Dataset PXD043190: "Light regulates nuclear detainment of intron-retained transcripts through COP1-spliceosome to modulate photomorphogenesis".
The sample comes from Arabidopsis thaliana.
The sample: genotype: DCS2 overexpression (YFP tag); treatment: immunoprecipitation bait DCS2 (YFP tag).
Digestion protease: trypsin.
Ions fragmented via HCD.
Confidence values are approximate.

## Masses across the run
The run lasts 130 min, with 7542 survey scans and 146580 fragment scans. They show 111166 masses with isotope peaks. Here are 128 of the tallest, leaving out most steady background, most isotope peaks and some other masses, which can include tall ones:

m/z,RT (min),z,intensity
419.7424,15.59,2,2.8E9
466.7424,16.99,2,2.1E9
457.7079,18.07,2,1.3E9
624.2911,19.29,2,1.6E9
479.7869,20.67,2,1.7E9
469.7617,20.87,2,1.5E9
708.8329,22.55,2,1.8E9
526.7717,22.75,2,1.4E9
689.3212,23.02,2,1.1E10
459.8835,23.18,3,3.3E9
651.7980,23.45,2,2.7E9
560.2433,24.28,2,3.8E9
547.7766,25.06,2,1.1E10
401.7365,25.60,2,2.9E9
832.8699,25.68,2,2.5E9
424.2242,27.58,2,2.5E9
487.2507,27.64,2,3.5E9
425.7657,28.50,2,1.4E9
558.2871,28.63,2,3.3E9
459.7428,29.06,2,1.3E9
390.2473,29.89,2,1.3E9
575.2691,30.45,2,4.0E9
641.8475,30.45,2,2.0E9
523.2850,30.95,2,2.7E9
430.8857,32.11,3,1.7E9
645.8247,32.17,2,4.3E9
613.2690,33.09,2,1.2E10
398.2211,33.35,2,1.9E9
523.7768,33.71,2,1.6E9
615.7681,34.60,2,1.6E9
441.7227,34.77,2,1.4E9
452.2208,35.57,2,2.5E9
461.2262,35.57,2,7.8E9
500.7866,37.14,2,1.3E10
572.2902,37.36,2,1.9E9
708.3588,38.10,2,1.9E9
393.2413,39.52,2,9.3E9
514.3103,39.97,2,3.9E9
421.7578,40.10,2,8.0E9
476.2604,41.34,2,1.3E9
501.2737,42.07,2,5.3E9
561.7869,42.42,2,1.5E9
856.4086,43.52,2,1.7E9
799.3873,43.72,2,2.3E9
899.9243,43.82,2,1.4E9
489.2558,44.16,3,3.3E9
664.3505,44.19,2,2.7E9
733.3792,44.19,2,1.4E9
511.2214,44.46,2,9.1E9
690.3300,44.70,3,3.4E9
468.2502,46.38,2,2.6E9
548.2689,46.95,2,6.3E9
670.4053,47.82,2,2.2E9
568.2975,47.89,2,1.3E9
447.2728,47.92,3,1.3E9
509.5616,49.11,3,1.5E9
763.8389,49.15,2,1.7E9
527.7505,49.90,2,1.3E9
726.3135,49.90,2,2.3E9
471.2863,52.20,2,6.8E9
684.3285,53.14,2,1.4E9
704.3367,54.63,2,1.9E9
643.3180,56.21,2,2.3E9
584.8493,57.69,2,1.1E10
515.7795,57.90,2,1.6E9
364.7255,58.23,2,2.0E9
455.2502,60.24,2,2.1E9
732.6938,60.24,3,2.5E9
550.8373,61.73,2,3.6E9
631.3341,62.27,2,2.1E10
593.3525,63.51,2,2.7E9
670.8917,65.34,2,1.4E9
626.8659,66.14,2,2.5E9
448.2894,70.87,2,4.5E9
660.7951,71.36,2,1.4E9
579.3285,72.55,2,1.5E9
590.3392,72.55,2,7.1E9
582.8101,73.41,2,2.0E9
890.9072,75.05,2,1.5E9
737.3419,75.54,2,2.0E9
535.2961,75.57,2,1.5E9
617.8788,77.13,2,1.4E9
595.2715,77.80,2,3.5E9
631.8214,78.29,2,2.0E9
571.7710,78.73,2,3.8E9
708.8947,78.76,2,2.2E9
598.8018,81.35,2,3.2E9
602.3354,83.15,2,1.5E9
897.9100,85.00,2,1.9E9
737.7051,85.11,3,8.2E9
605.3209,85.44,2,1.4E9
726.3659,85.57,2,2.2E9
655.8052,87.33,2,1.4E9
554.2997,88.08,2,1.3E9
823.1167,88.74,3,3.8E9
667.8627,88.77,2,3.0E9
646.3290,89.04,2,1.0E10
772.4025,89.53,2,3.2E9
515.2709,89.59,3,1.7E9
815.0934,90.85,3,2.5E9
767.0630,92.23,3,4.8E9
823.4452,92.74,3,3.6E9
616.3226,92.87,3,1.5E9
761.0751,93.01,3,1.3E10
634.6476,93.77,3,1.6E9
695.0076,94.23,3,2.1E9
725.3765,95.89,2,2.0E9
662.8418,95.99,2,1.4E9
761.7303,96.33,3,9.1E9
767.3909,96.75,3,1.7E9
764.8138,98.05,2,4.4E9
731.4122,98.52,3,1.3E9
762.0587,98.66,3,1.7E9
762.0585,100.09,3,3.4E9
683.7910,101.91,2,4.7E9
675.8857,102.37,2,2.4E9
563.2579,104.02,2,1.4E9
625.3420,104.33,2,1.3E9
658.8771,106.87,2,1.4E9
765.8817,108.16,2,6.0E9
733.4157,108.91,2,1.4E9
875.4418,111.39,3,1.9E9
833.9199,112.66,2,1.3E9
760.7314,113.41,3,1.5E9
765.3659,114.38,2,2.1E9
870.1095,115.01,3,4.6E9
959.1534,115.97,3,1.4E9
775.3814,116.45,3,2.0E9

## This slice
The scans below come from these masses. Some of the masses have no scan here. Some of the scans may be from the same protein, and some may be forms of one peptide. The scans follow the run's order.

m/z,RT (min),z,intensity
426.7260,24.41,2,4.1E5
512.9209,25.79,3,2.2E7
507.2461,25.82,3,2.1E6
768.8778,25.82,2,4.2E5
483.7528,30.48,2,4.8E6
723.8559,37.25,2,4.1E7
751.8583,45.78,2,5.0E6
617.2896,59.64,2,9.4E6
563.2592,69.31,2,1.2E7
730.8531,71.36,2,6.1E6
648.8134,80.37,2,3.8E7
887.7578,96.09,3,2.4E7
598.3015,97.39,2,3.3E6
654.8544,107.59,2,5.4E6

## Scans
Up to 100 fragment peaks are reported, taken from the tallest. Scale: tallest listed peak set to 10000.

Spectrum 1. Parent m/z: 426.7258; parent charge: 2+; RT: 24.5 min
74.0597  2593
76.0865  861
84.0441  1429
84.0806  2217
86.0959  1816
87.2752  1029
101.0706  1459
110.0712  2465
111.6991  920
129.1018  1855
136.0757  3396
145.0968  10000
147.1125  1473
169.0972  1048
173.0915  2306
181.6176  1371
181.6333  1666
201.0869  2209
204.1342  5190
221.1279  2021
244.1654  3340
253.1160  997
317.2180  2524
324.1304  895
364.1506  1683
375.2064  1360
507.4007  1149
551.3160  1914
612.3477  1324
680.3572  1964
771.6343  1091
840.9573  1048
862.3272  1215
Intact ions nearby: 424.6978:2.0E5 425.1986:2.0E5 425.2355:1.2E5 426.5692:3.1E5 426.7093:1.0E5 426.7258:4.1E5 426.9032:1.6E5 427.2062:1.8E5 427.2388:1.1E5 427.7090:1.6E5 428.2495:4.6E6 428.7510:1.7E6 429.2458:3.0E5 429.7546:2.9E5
Peak labels: {"74.0597": "a1", "84.0441": "imm. E-H2O", "84.0806": "imm. K-NH3", "86.0959": "imm. L/I", "129.1018": "y1-H2O", "136.0757": "imm. Y", "145.0968": "a2", "147.1125": "y1", "173.0915": "b2", "201.0869": "internal AE", "204.1342": "y2", "317.2180": "y3", "364.1506": "internal EAY", "551.3160": "y5", "680.3572": "y6"}
Top hit: TAEAYLGK
How sure: secure, 98%
Protein: Heat shock 70 kDa protein BIP1 (BIP1, Q9LKR3) (or a close relative)

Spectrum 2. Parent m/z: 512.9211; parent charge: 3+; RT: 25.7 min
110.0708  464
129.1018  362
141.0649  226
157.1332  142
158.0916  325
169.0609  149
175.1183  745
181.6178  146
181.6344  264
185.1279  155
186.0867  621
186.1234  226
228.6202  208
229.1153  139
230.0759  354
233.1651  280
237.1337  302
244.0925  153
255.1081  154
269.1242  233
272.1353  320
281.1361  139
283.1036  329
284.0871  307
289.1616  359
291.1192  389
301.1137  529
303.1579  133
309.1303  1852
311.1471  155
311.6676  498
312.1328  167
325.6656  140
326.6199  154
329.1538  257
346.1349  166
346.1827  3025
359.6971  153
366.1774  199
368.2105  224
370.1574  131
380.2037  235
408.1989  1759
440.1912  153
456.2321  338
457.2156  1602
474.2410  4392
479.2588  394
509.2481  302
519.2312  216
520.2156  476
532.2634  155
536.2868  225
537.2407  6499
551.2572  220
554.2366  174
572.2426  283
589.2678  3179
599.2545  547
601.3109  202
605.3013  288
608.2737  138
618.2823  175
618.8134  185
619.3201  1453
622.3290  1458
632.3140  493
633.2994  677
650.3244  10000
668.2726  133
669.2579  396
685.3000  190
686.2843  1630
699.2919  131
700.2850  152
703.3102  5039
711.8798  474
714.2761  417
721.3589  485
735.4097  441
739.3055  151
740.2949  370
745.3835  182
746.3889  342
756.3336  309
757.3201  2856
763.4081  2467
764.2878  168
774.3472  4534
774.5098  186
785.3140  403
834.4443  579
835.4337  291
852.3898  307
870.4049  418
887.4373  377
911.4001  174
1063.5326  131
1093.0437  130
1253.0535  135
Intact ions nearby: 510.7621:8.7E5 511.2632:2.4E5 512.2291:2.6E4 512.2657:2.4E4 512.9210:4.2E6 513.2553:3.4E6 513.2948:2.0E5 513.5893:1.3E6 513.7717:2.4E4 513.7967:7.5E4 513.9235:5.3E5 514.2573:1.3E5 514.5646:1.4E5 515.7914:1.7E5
Peak labels: {"110.0708": "imm. H", "157.1332": "internal IA-CO", "158.0916": "y1-NH3", "175.1183": "y1", "185.1279": "internal IA", "186.0867": "internal AN", "230.0759": "internal ND", "237.1337": "internal HV", "244.0925": "internal DQ", "269.1242": "b5(2+)", "272.1353": "y2-NH3", "281.1361": "a3", "289.1616": "y2", "291.1192": "b3-H2O", "301.1137": "internal AND", "309.1303": "b3", "325.6656": "b6(2+)", "329.1538": "y3-NH3", "346.1827": "y3", "366.1774": "internal HVE", "380.2037": "a4", "408.1989": "b4", "456.2321": "y4-H2O", "457.2156": "y4-NH3", "474.2410": "y4", "479.2588": "internal HVEI", "509.2481": "a5", "519.2312": "b5-H2O", "520.2156": "b5-NH3", "532.2634": "b10(2+)", "537.2407": "b5", "572.2426": "y5-NH3", "589.2678": "y5", "622.3290": "a6", "632.3140": "b6-H2O", "633.2994": "b6-NH3", "650.3244": "b6", "685.3000": "y6-H2O", "686.2843": "y6-NH3", "703.3102": "y6", "735.4097": "a7", "746.3889": "b7-NH3", "756.3336": "y7-H2O", "757.3201": "y7-NH3", "763.4081": "b7", "774.3472": "y7", "834.4443": "b8", "870.4049": "y8-NH3", "887.4373": "y8"}
Top hit: NGHVEIIANDQGNR
How sure: secure, 99%
Protein: Heat shock 70 kDa protein BIP1 (BIP1, Q9LKR3) (or a close relative)

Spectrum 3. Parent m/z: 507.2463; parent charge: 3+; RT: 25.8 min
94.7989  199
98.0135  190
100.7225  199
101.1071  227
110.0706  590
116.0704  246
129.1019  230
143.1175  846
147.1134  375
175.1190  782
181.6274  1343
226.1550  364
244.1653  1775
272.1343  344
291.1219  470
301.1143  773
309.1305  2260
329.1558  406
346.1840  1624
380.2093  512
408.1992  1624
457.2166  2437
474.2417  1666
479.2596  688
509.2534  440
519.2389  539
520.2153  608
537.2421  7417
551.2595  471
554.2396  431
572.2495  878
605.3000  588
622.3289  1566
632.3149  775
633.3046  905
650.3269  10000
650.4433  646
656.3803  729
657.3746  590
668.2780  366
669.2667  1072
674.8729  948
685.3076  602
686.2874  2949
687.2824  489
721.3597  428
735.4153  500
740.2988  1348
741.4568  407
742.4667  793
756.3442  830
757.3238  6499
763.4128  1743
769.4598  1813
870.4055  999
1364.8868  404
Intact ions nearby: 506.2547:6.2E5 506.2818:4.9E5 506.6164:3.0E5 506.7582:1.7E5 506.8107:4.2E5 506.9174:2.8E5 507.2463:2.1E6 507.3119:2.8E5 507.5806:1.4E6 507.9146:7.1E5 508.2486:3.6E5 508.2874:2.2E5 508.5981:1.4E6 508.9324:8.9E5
Peak labels: -
Top hit: unidentified

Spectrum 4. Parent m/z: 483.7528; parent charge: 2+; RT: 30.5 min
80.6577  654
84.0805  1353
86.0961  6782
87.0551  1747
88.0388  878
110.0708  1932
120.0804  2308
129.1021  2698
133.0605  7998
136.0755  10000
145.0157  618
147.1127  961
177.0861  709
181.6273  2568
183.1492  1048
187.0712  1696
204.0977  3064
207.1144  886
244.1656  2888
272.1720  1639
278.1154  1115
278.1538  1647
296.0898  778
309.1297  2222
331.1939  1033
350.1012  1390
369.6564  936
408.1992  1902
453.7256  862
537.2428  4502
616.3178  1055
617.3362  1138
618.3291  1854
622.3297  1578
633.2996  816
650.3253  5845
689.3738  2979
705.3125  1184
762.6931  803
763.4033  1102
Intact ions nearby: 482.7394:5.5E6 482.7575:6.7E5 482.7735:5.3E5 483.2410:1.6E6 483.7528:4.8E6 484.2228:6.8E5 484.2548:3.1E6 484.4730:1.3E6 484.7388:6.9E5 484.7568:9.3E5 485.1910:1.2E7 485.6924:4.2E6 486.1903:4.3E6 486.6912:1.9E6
Compared with scan 2, the neutral mass is about 570.25 Da lighter. Shared peaks include scan 2's b3, b4, b5, b6 and b7. Moved by the same mass: scan 2's y6 to 133.0605 (y1 here), y7 to 204.0977 (y2 here).
Peak labels: {"86.0961": "imm. L/I", "87.0551": "a1", "110.0708": "imm. H", "133.0605": "y1", "187.0712": "y2-NH3", "204.0977": "y2", "309.1297": "b3", "408.1992": "b4", "537.2428": "b5", "622.3297": "a6", "633.2996": "b6-NH3", "650.3253": "b6", "763.4033": "b7"}
Top hit: NGHVEIIAN
How sure: secure, 99%
Protein: Heat shock 70 kDa protein BIP1 (BIP1, Q9LKR3) (or a close relative)

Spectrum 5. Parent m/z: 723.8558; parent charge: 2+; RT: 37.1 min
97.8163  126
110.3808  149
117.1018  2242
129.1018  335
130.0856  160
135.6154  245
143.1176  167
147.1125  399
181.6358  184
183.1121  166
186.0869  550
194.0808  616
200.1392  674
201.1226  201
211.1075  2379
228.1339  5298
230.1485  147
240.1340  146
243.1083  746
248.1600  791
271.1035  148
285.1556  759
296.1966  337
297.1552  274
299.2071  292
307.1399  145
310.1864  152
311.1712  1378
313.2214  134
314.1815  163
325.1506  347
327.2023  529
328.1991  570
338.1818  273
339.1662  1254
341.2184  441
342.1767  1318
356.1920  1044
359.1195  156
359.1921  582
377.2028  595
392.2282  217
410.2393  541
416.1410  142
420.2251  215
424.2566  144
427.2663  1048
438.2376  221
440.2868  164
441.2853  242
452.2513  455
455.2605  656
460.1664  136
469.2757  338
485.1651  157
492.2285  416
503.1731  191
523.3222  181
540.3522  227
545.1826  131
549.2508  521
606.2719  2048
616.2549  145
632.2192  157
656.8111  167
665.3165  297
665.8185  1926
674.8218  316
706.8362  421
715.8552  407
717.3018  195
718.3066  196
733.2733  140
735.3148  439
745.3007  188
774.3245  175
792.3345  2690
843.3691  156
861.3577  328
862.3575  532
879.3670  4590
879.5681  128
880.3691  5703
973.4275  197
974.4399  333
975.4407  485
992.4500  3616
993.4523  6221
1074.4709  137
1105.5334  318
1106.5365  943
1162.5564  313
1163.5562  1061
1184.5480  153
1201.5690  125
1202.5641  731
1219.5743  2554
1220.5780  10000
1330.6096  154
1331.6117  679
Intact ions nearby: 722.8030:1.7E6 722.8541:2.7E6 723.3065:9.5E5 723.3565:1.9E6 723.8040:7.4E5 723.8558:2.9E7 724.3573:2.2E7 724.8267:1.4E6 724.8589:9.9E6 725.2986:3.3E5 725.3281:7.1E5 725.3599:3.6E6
Peak labels: {"129.1018": "y1-H2O", "130.0856": "y1-NH3", "147.1125": "y1", "183.1121": "internal LS-H2O", "186.0869": "internal QG", "200.1392": "a2", "201.1226": "internal LS", "211.1075": "b2-NH3", "228.1339": "b2", "230.1485": "y2-H2O", "243.1083": "internal QGG", "248.1600": "y2", "285.1556": "b3", "314.1815": "a4", "325.1506": "b4-NH3", "341.2184": "internal GGIL", "342.1767": "b4", "356.1920": "internal QGGI", "359.1195": "internal EGGD", "359.1921": "y3-H2O", "377.2028": "y3", "427.2663": "a5", "438.2376": "b5-NH3", "455.2605": "b5", "492.2285": "y4", "549.2508": "y5", "606.2719": "y6", "665.3165": "y14-H2O(2+)", "717.3018": "y7-H2O", "735.3148": "y7", "774.3245": "y8-H2O", "792.3345": "y8", "861.3577": "y9-H2O", "879.3670": "y9", "974.4399": "y10-H2O", "992.4500": "y10", "1105.5334": "y11", "1162.5564": "y12", "1201.5690": "y13-H2O", "1219.5743": "y13", "1330.6096": "y14-NH3"}
Top hit: VQGGILSGEGGDETK
How sure: secure, 99%
Protein: Heat shock 70 kDa protein BIP1 (BIP1, Q9LKR3) (or a close relative)

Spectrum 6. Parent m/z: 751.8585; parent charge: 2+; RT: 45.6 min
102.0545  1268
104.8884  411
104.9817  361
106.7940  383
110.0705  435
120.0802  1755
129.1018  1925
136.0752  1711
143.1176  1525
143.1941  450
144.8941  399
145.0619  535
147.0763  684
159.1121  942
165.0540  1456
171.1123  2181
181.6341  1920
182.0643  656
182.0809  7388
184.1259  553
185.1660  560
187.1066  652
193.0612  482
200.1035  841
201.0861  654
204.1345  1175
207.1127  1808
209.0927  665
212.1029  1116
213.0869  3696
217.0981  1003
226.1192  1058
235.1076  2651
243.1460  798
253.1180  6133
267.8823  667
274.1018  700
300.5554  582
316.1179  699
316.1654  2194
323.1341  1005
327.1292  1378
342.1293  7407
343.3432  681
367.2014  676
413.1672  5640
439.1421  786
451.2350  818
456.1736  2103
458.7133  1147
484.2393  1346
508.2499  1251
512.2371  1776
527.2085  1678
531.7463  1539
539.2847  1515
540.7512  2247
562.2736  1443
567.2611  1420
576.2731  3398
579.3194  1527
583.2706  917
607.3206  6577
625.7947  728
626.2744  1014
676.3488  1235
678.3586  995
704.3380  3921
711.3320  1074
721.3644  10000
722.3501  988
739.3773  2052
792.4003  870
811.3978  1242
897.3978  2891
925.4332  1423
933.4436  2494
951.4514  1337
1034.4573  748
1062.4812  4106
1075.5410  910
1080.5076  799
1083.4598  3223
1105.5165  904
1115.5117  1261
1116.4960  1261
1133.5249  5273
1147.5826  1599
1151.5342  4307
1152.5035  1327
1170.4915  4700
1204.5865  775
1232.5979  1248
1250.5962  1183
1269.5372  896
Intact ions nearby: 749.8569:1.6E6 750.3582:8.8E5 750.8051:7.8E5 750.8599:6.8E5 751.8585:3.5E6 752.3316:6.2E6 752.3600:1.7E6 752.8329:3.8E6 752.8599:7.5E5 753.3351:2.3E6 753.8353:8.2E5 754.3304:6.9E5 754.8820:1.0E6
Peak labels: {"102.0545": "a1", "136.0752": "imm. Y", "143.1176": "internal AV-CO", "171.1123": "internal AV", "182.0809": "y1", "201.0861": "internal EA", "209.0927": "b2-H2O", "212.1029": "internal PN", "213.0869": "internal PD", "235.1076": "y2-H2O", "243.1460": "internal NK", "253.1180": "y2", "323.1341": "b3-H2O", "327.1292": "internal NPD", "342.1293": "internal PDE", "413.1672": "internal PDEA", "451.2350": "b4-H2O", "456.1736": "internal NPDE", "508.2499": "b5-H2O", "512.2371": "internal PDEAV", "531.7463": "b10-H2O(2+)", "540.7512": "b10(2+)", "567.2611": "b11-H2O(2+)", "576.2731": "b11(2+)", "583.2706": "internal PDEAVA", "607.3206": "b6-H2O", "625.7947": "b12(2+)", "721.3644": "b7-H2O", "722.3501": "b7-NH3", "739.3773": "b7", "933.4436": "b9-H2O", "951.4514": "b9", "1062.4812": "b10-H2O", "1080.5076": "b10", "1133.5249": "b11-H2O", "1151.5342": "b11", "1232.5979": "b12-H2O", "1250.5962": "b12"}
Top hit: EPNKGVNPDEAVAY
How sure: probable, 90%
Protein: Heat shock 70 kDa protein BIP1 (BIP1, Q9LKR3) (or a close relative)

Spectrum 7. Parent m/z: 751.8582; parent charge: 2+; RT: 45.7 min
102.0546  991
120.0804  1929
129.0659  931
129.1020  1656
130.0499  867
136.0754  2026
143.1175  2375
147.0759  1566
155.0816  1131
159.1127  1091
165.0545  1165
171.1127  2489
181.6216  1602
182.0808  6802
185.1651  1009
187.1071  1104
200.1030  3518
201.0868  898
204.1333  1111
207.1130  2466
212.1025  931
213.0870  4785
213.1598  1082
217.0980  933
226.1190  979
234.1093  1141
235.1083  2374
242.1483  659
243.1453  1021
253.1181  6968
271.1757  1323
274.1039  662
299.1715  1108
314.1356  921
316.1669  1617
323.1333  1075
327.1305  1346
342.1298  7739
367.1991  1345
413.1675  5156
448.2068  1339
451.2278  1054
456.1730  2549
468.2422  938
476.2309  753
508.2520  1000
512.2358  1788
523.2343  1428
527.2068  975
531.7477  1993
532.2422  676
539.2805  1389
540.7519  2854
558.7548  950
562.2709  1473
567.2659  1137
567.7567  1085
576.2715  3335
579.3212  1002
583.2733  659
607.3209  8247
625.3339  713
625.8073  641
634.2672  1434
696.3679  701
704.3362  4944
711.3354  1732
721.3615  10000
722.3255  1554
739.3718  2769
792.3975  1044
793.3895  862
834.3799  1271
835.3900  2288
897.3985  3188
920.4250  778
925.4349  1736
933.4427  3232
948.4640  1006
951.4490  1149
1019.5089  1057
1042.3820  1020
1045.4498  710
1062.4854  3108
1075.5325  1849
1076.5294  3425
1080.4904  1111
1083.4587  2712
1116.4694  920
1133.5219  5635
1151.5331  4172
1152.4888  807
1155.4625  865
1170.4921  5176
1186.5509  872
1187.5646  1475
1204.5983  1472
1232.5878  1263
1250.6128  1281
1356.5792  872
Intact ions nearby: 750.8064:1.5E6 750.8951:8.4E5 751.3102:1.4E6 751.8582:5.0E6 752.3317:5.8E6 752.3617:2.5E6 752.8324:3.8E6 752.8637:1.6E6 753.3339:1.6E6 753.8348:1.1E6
The same precursor as scan 6 and at about the same time. The peaks in common include that scan's b10, b10(2+), b11, b11(2+), b12, b12(2+), y1 and y2.
Peak labels: {"102.0546": "a1", "136.0754": "imm. Y", "182.0808": "y1", "235.1083": "y2-H2O", "242.1483": "internal AVA", "253.1181": "y2", "323.1333": "b3-H2O", "327.1305": "internal NPD", "342.1298": "internal PDE", "413.1675": "internal PDEA", "451.2278": "b4-H2O", "456.1730": "internal NPDE", "476.2309": "b9(2+)", "508.2520": "b5-H2O", "512.2358": "internal PDEAV", "531.7477": "b10-H2O(2+)", "532.2422": "b10-NH3(2+)", "540.7519": "b10(2+)", "567.2659": "b11-H2O(2+)", "567.7567": "b11-NH3(2+)", "576.2715": "b11(2+)", "583.2733": "internal PDEAVA", "607.3209": "b6-H2O", "625.3339": "b6", "625.8073": "b12(2+)", "721.3615": "b7-H2O", "739.3718": "b7", "933.4427": "b9-H2O", "951.4490": "b9", "1062.4854": "b10-H2O", "1080.4904": "b10", "1133.5219": "b11-H2O", "1151.5331": "b11", "1232.5878": "b12-H2O", "1250.6128": "b12"}
Top hit: EPNKGVNPDEAVAY
How sure: secure, 99%
Protein: Heat shock 70 kDa protein BIP1 (BIP1, Q9LKR3) (or a close relative)

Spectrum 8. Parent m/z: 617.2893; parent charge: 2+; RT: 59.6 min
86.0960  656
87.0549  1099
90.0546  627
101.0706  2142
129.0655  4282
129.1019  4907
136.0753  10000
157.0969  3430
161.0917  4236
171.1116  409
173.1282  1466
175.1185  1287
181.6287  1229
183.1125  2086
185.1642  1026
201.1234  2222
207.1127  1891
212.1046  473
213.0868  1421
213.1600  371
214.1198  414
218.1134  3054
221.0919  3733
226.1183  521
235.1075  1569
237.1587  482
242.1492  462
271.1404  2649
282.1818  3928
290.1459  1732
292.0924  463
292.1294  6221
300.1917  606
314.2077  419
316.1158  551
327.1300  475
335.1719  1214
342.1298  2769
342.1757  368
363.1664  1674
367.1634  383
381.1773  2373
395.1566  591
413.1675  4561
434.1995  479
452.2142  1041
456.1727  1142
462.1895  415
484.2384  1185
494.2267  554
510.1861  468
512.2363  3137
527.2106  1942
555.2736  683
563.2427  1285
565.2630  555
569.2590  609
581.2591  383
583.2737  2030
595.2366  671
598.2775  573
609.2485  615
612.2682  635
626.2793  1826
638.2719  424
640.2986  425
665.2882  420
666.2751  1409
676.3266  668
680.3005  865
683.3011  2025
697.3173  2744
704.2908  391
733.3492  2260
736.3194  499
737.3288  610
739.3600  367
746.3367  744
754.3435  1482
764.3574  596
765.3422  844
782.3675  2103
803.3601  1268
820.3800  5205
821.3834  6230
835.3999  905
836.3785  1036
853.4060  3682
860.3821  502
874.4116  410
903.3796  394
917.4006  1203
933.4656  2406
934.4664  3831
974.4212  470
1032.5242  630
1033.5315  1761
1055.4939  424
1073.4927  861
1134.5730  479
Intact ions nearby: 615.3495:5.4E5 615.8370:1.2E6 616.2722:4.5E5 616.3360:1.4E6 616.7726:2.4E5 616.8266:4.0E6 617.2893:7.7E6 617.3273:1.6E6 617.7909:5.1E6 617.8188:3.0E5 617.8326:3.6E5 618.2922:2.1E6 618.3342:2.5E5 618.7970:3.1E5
Peak labels: {"87.0549": "imm. N", "90.0546": "y1", "129.1019": "a2", "136.0753": "imm. Y", "157.0969": "b2", "161.0917": "y2", "218.1134": "y3", "242.1492": "internal AVA", "271.1404": "b3", "292.1294": "internal AYG", "316.1158": "internal DEA", "327.1300": "internal NPD", "342.1298": "internal PDE", "363.1664": "y4-H2O", "381.1773": "y4", "413.1675": "internal PDEA", "452.2142": "y5", "456.1727": "internal NPDE", "512.2363": "internal PDEAV", "583.2737": "internal PDEAVA", "595.2366": "b6-NH3", "612.2682": "b6", "665.2882": "b7-H2O", "666.2751": "b7-NH3", "683.3011": "b7", "733.3492": "y8-H2O", "764.3574": "b8-H2O", "765.3422": "b8-NH3", "782.3675": "b8", "835.3999": "b9-H2O", "836.3785": "b9-NH3", "853.4060": "b9", "1073.4927": "b11"}
Top hit: GVNPDEAVAYGAA
How sure: secure, 99%
Protein: Heat shock 70 kDa protein BIP1 (BIP1, Q9LKR3) (or a close relative)

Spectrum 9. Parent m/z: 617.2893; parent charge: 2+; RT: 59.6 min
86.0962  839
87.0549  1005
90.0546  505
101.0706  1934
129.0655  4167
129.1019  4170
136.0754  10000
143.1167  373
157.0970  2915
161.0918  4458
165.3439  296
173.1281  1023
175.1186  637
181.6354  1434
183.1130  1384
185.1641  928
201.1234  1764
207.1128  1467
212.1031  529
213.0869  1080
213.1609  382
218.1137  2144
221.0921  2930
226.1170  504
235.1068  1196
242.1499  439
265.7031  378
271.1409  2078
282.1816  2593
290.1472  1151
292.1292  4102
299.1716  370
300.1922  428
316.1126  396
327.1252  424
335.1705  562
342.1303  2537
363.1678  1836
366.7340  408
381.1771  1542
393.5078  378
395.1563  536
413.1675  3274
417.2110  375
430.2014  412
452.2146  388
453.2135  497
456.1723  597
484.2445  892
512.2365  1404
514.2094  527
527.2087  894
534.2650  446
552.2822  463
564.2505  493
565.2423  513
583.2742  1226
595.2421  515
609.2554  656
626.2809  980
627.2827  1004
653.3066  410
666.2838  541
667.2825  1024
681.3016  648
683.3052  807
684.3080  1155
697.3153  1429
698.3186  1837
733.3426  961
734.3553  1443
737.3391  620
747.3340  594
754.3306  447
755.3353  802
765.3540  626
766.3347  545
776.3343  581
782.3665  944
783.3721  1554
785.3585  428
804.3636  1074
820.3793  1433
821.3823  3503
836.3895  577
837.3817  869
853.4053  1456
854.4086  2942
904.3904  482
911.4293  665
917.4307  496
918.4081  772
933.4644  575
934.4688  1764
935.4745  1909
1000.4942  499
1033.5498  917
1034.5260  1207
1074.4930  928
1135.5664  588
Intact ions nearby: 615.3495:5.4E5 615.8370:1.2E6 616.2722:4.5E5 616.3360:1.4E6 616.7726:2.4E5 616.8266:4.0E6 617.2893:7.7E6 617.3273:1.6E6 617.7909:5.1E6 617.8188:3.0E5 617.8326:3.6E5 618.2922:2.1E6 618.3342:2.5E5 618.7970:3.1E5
The same precursor as scan 8 and at about the same time. Recurring here: scan 8's b7, b8, b9, y1, y2, y3, y4 and y5.
Peak labels: {"87.0549": "imm. N", "90.0546": "y1", "129.1019": "a2", "136.0754": "imm. Y", "157.0970": "b2", "161.0918": "y2", "218.1137": "y3", "242.1499": "internal AVA", "271.1409": "b3", "292.1292": "internal AYG", "316.1126": "internal DEA", "342.1303": "internal PDE", "363.1678": "y4-H2O", "381.1771": "y4", "413.1675": "internal PDEA", "452.2146": "y5", "456.1723": "internal NPDE", "512.2365": "internal PDEAV", "583.2742": "internal PDEAVA", "595.2421": "b6-NH3", "683.3052": "b7", "733.3426": "y8-H2O", "782.3665": "b8", "836.3895": "b9-NH3", "853.4053": "b9"}
Top hit: GVNPDEAVAYGAA
How sure: secure, 99%
Protein: Heat shock 70 kDa protein BIP1 (BIP1, Q9LKR3) (or a close relative)

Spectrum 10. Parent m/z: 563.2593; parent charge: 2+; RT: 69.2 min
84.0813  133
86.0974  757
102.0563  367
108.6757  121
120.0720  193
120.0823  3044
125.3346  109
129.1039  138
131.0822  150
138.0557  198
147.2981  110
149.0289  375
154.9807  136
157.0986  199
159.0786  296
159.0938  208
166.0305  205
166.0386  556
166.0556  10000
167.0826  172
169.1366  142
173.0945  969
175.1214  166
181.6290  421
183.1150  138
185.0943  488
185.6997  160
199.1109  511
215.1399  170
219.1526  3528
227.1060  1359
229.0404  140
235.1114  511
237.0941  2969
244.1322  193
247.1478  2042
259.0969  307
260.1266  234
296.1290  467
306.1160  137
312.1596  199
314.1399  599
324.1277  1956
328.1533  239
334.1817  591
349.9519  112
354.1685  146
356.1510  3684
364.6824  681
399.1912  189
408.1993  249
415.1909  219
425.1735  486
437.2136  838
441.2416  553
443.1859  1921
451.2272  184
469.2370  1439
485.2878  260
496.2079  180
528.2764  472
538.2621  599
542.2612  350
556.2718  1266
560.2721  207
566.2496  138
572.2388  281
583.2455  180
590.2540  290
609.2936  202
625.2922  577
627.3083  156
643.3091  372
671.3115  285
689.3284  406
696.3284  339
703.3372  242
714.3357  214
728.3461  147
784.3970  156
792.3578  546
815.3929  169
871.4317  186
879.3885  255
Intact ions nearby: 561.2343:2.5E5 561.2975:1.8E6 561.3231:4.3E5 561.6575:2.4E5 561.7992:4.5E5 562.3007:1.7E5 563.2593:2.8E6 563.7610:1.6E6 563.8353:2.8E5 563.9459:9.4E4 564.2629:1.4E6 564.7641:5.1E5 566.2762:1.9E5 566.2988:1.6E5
Peak labels: {"86.0974": "imm. L/I", "102.0563": "imm. E", "120.0823": "imm. F", "131.0822": "internal SA-CO", "157.0986": "internal SP-CO", "159.0786": "internal SA", "166.0556": "y1", "167.0826": "internal SP-H2O", "173.0945": "y2-CH4SO", "185.0943": "internal SP", "199.1109": "internal PE-CO", "219.1526": "a2", "227.1060": "internal PE", "235.1114": "internal FS", "237.0941": "y2", "247.1478": "b2", "259.0969": "internal EE", "260.1266": "y3-CH4SO", "296.1290": "internal SPE-H2O", "306.1160": "y3-H2O", "314.1399": "internal SPE", "324.1277": "y3", "334.1817": "b3", "356.1510": "internal PEE", "437.2136": "y4", "443.1859": "internal SPEE", "469.2370": "internal PEEI", "556.2718": "internal PEEIS", "627.3083": "internal PEEISA", "671.3115": "b6-H2O", "689.3284": "b6", "784.3970": "b7-H2O", "792.3578": "y7", "815.3929": "y8-CH4SO", "871.4317": "b8-H2O", "879.3885": "y8"}
Top hit: VFSPEEISAM[Oxidation]
How sure: secure, 99%
Protein: Heat shock 70 kDa protein BIP1 (BIP1, Q9LKR3) (or a close relative)

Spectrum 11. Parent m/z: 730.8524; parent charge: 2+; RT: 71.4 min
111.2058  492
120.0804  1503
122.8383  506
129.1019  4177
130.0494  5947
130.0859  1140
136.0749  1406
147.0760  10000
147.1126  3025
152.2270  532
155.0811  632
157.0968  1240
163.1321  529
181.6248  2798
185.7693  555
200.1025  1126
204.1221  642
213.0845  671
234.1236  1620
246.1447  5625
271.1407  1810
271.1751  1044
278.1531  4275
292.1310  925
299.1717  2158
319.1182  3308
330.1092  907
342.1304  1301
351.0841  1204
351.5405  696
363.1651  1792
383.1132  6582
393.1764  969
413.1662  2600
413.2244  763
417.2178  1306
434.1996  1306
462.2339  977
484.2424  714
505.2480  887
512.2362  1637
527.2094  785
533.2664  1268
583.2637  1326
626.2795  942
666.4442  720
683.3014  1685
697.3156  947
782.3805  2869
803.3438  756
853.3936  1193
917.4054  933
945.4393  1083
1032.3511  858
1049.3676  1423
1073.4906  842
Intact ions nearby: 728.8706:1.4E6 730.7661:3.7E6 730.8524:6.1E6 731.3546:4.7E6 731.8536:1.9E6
Against scan 8, the neutral mass is about 227.13 Da heavier. Recurring here: that scan's b2, b3, b7, b8, b9 and b11.
Peak labels: {"129.1019": "a2", "130.0494": "y1-NH3", "136.0749": "imm. Y", "147.0760": "y1", "157.0968": "b2", "200.1025": "internal GAA", "246.1447": "y2", "271.1407": "b3", "292.1310": "internal AYG", "299.1717": "y3-H2O", "342.1304": "internal PDE", "363.1651": "internal AYGA", "413.1662": "internal PDEA", "512.2362": "internal PDEAV", "683.3014": "b7", "782.3805": "b8", "853.3936": "b9", "1073.4906": "b11"}
Top hit: GVNPDEAVAYGAAVQ
How sure: secure, 99%
Protein: Heat shock 70 kDa protein BIP1 (BIP1, Q9LKR3) (or a close relative)

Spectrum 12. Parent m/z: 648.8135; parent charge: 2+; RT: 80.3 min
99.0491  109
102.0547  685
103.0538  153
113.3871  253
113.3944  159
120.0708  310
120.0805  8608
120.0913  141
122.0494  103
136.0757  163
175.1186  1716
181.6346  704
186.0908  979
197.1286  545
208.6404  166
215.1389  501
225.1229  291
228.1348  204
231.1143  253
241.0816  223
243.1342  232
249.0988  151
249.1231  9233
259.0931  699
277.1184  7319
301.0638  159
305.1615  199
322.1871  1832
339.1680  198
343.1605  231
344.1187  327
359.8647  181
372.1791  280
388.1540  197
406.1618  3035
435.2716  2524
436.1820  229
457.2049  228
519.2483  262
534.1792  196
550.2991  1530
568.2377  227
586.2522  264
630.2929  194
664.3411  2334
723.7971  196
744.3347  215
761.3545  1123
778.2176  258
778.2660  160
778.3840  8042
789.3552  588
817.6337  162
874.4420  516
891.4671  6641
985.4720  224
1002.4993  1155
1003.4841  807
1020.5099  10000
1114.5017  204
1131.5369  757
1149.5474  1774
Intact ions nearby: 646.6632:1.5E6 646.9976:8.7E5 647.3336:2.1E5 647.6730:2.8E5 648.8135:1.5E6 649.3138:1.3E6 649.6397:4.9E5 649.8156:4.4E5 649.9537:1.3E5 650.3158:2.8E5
Peak labels: {"102.0547": "imm. E", "120.0805": "imm. F", "175.1186": "y1", "215.1389": "internal EL-CO", "225.1229": "internal EL-H2O", "228.1348": "internal LN", "241.0816": "internal EE-H2O", "243.1342": "internal EL", "249.1231": "a2", "259.0931": "internal EE", "277.1184": "b2", "305.1615": "y2-NH3", "322.1871": "y2", "343.1605": "internal NDL", "344.1187": "internal NND", "372.1791": "internal EEL", "388.1540": "b3-H2O", "406.1618": "b3", "435.2716": "y3", "457.2049": "internal LNND", "519.2483": "b4", "550.2991": "y4", "664.3411": "y5", "761.3545": "y6-NH3", "778.3840": "y6", "874.4420": "y7-NH3", "891.4671": "y7", "1002.4993": "y8-H2O", "1003.4841": "y8-NH3", "1020.5099": "y8", "1131.5369": "y9-H2O", "1149.5474": "y9"}
Top hit: FEELNNDLFR
How sure: secure, 99%
Protein: Heat shock 70 kDa protein BIP1 (BIP1, Q9LKR3) (or a close relative)

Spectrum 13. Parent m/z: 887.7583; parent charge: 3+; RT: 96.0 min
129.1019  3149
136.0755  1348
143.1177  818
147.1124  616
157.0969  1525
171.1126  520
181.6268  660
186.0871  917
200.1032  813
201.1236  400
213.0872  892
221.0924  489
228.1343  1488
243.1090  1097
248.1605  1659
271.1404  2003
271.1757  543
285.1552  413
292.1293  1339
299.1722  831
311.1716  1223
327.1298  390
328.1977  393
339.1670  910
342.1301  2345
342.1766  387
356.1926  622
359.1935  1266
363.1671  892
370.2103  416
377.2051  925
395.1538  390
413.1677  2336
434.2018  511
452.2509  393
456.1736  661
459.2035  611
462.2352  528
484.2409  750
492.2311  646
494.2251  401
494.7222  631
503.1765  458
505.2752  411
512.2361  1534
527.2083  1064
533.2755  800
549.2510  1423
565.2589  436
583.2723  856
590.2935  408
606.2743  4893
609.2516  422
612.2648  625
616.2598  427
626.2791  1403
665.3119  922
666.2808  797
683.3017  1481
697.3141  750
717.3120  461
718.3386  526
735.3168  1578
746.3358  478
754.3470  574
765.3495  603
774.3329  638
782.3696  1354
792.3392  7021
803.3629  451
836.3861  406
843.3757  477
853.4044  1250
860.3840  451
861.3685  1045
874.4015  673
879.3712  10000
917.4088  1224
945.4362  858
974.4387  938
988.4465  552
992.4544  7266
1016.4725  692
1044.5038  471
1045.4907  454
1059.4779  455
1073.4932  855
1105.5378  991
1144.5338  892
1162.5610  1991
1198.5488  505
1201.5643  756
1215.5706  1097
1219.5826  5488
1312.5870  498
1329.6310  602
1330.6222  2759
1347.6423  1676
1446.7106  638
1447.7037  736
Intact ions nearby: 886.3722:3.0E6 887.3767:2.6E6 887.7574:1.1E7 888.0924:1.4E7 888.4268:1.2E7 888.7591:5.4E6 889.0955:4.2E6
Against scan 11, this peptide measures about 1200.56 Da heavier. The peaks in common include scan 11's b2, b3, b7, b8, b9 and b11. Moved by the same mass: scan 11's y1 to 1347.6423 (y14 here), y2 to 1446.7106 (y15 here).
Peak labels: {"129.1019": "a2", "136.0755": "imm. Y", "143.1177": "internal AV-CO", "147.1124": "y1", "157.0969": "b2", "171.1126": "internal AV", "186.0871": "internal QG", "200.1032": "internal GAA", "201.1236": "internal LS", "213.0872": "internal PD", "221.0924": "internal YG", "228.1343": "internal VQ", "243.1090": "internal QGG", "248.1605": "y2", "271.1404": "b3", "285.1552": "internal VQG", "292.1293": "internal AYG", "299.1722": "internal AVQ", "311.1716": "internal VNP", "327.1298": "internal NPD", "342.1301": "internal PDE", "342.1766": "internal VQGG", "356.1926": "internal AVQG", "359.1935": "y3-H2O", "363.1671": "internal AYGA", "370.2103": "internal AAVQ", "377.2051": "y3", "413.1677": "internal PDEA", "456.1736": "internal NPDE", "492.2311": "y4", "512.2361": "internal PDEAV", "549.2510": "y5", "583.2723": "internal PDEAVA", "606.2743": "y6", "612.2648": "b6", "666.2808": "b7-NH3", "683.3017": "b7", "717.3120": "y7-H2O", "735.3168": "y7", "765.3495": "b8-NH3", "774.3329": "y8-H2O", "782.3696": "b8", "792.3392": "y8", "836.3861": "b9-NH3", "853.4044": "b9", "861.3685": "y9-H2O", "879.3712": "y9", "974.4387": "y10-H2O", "992.4544": "y10", "1016.4725": "b10", "1045.4907": "a11", "1073.4932": "b11", "1105.5378": "y11", "1144.5338": "b12", "1162.5610": "y12", "1198.5488": "b13-NH3", "1201.5643": "y13-H2O", "1215.5706": "b13", "1219.5826": "y13", "1329.6310": "y14-H2O", "1330.6222": "y14-NH3", "1347.6423": "y14", "1446.7106": "y15", "1447.7037": "y15+i"}
Top hit: GVNPDEAVAYGAAVQGGILSGEGGDETK
How sure: secure, 99%
Protein: Heat shock 70 kDa protein BIP1 (BIP1, Q9LKR3) (or a close relative)

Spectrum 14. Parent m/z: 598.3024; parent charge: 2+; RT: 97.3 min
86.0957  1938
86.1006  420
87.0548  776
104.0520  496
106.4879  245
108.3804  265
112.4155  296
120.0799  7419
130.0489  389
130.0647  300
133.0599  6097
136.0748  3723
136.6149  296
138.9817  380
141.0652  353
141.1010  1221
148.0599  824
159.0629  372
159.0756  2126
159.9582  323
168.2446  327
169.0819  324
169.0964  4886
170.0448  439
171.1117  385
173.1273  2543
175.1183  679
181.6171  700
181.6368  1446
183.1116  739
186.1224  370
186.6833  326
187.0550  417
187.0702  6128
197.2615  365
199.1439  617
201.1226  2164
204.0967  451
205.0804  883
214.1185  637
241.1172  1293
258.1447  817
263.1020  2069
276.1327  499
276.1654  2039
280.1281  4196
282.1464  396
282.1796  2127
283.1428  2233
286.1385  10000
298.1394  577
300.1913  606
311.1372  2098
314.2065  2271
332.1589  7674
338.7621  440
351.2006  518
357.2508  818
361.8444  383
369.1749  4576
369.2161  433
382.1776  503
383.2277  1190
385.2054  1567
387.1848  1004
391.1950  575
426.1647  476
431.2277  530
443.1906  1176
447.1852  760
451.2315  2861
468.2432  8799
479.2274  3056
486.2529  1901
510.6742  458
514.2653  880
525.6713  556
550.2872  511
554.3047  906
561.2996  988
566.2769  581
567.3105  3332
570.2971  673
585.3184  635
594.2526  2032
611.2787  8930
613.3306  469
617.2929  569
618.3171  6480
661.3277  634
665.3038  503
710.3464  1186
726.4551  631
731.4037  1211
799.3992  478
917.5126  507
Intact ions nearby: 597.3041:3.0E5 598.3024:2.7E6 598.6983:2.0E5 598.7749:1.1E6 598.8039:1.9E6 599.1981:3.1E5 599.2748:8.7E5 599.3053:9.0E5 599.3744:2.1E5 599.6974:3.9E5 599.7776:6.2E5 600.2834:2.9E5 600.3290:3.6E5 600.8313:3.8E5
Peak labels: {"87.0548": "imm. N", "120.0799": "imm. F", "133.0599": "y1", "136.0748": "imm. Y", "141.1010": "internal PA-CO", "159.0756": "a2", "169.0964": "internal PA", "171.1117": "internal AV", "173.1273": "internal VT-CO", "183.1116": "internal VT-H2O", "187.0702": "b2", "199.1439": "internal VV", "201.1226": "internal VT", "258.1447": "a3", "263.1020": "y2-NH3", "280.1281": "y2", "282.1796": "internal VVT-H2O", "283.1428": "internal YF-CO", "286.1385": "b3", "300.1913": "internal VVT", "311.1372": "internal YF", "332.1589": "internal PAY", "385.2054": "b4", "426.1647": "y3-NH3", "431.2277": "internal VPAY", "443.1906": "y3", "468.2432": "b5-H2O", "479.2274": "internal PAYF", "486.2529": "b5", "567.3105": "b6-H2O", "585.3184": "b6", "594.2526": "y5-NH3", "611.2787": "y5", "710.3464": "y6"}
Top hit: DAVVTVPAYFN
How sure: secure, 99%
Protein: Heat shock 70 kDa protein BIP1 (BIP1, Q9LKR3) (or a close relative)

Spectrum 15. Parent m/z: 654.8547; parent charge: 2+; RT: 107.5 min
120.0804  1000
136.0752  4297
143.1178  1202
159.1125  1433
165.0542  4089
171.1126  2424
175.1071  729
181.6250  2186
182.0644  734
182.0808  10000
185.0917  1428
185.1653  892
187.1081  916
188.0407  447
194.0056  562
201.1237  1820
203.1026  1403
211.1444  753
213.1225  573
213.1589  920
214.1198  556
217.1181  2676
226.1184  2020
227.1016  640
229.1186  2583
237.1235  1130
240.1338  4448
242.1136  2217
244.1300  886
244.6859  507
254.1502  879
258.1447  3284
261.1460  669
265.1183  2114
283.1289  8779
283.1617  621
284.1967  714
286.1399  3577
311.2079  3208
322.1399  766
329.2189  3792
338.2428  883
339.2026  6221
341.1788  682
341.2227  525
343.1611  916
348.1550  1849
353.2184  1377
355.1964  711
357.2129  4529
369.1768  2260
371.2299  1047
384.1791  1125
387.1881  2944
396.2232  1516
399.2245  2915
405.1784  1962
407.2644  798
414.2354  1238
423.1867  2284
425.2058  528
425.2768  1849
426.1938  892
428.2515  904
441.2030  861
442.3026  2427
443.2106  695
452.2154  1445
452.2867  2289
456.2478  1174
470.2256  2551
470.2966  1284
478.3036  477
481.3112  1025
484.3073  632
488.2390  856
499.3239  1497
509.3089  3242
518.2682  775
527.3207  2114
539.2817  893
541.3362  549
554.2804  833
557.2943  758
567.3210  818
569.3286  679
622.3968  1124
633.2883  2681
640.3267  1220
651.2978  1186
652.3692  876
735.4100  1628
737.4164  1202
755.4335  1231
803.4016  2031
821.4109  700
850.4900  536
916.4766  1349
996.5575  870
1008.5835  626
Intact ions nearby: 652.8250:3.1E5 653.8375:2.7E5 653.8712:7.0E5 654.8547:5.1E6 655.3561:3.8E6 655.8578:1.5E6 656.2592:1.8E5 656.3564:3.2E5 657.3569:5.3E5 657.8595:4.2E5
Peak labels: {"136.0752": "imm. Y", "143.1178": "a2", "159.1125": "internal SV-CO", "171.1126": "b2", "175.1071": "internal TT-CO", "182.0808": "y1", "185.0917": "internal TT-H2O", "185.1653": "internal VI-CO", "187.1081": "internal SV", "201.1237": "internal ID-CO", "203.1026": "internal TT", "213.1589": "internal VI", "226.1184": "internal GSV-H2O", "229.1186": "internal ID", "240.1338": "b3-H2O", "244.1300": "internal GSV", "258.1447": "b3", "265.1183": "y2-H2O", "283.1289": "y2", "284.1967": "internal IGI", "286.1399": "internal GID", "329.2189": "a4", "339.2026": "b4-H2O", "357.2129": "b4", "384.1791": "y3", "387.1881": "internal DLGT", "399.2245": "internal IGID", "423.1867": "y4-H2O", "441.2030": "y4", "442.3026": "a5", "452.2867": "b5-H2O", "470.2966": "b5", "499.3239": "a6", "509.3089": "b6-H2O", "527.3207": "b6", "554.2804": "y5", "622.3968": "b7-H2O", "651.2978": "y6-H2O", "737.4164": "b8-H2O", "755.4335": "b8", "821.4109": "y8-H2O"}
Top hit: LGSVIGIDLGTTY
How sure: secure, 99%
Protein: Heat shock 70 kDa protein BIP1 (BIP1, Q9LKR3) (or a close relative)

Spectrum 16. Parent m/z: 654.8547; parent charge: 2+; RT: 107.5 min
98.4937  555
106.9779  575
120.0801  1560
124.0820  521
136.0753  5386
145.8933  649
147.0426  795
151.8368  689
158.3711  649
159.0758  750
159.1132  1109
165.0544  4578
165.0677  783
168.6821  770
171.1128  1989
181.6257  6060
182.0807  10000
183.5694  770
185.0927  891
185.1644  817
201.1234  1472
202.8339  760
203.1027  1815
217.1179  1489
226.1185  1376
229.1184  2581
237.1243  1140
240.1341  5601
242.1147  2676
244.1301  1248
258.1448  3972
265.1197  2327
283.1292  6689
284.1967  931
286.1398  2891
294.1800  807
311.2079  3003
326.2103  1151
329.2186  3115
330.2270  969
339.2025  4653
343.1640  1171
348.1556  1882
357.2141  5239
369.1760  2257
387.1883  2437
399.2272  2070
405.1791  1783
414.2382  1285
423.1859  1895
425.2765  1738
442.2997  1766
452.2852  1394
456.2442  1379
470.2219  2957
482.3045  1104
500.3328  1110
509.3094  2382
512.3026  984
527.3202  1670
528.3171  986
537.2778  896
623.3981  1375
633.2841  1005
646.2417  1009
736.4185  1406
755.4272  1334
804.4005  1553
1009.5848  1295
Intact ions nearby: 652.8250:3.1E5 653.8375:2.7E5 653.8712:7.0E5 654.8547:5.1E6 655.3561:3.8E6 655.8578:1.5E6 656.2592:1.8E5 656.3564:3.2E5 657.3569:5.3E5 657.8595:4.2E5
Same precursor as scan 15 and at about the same time. Recurring here: scan 15's b2, b3, b4, b6, b8, y1 and y2.
Peak labels: {"136.0753": "imm. Y", "171.1128": "b2", "182.0807": "y1", "226.1185": "internal GSV-H2O", "240.1341": "b3-H2O", "244.1301": "internal GSV", "258.1448": "b3", "265.1197": "y2-H2O", "283.1292": "y2", "284.1967": "internal IGI", "286.1398": "internal GID", "329.2186": "a4", "339.2025": "b4-H2O", "357.2141": "b4", "387.1883": "internal DLGT", "399.2272": "internal IGID", "423.1859": "y4-H2O", "452.2852": "b5-H2O", "509.3094": "b6-H2O", "527.3202": "b6", "755.4272": "b8"}
Top hit: LGSVIGIDLGTTY
How sure: secure, 99%
Protein: Heat shock 70 kDa protein BIP1 (BIP1, Q9LKR3) (or a close relative)

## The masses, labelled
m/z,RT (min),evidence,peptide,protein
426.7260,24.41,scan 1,TAEAYLGK,BIP1 (or a close relative)
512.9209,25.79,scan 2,NGHVEIIANDQGNR,BIP1 (or a close relative)
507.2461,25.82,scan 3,unknown,-
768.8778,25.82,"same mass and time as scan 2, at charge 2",NGHVEIIANDQGNR,BIP1 (or a close relative)
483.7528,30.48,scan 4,NGHVEIIAN,BIP1 (or a close relative)
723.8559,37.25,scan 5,VQGGILSGEGGDETK,BIP1 (or a close relative)
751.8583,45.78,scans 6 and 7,EPNKGVNPDEAVAY,BIP1 (or a close relative)
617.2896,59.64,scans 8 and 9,GVNPDEAVAYGAA,BIP1 (or a close relative)
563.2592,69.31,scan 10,VFSPEEISAM[Oxidation],BIP1 (or a close relative)
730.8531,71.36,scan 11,GVNPDEAVAYGAAVQ,BIP1 (or a close relative)
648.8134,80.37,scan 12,FEELNNDLFR,BIP1 (or a close relative)
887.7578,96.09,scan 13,GVNPDEAVAYGAAVQGGILSGEGGDETK,BIP1 (or a close relative)
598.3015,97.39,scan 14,DAVVTVPAYFN,BIP1 (or a close relative)
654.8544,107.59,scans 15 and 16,LGSVIGIDLGTTY,BIP1 (or a close relative)

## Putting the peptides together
- Scans 1, 2, 4, 5, 6, 7, 8, 9, 10, 11, 12, 13, 14, 15 and 16: 12 peptides of Heat shock 70 kDa protein BIP1 (BIP1, Q9LKR3). These scans cover residues 34-46, 54-67, 145-154, 162-169, 173-183, 333-342 and 389-420 of its 669 residues. Each could also come from a close relative.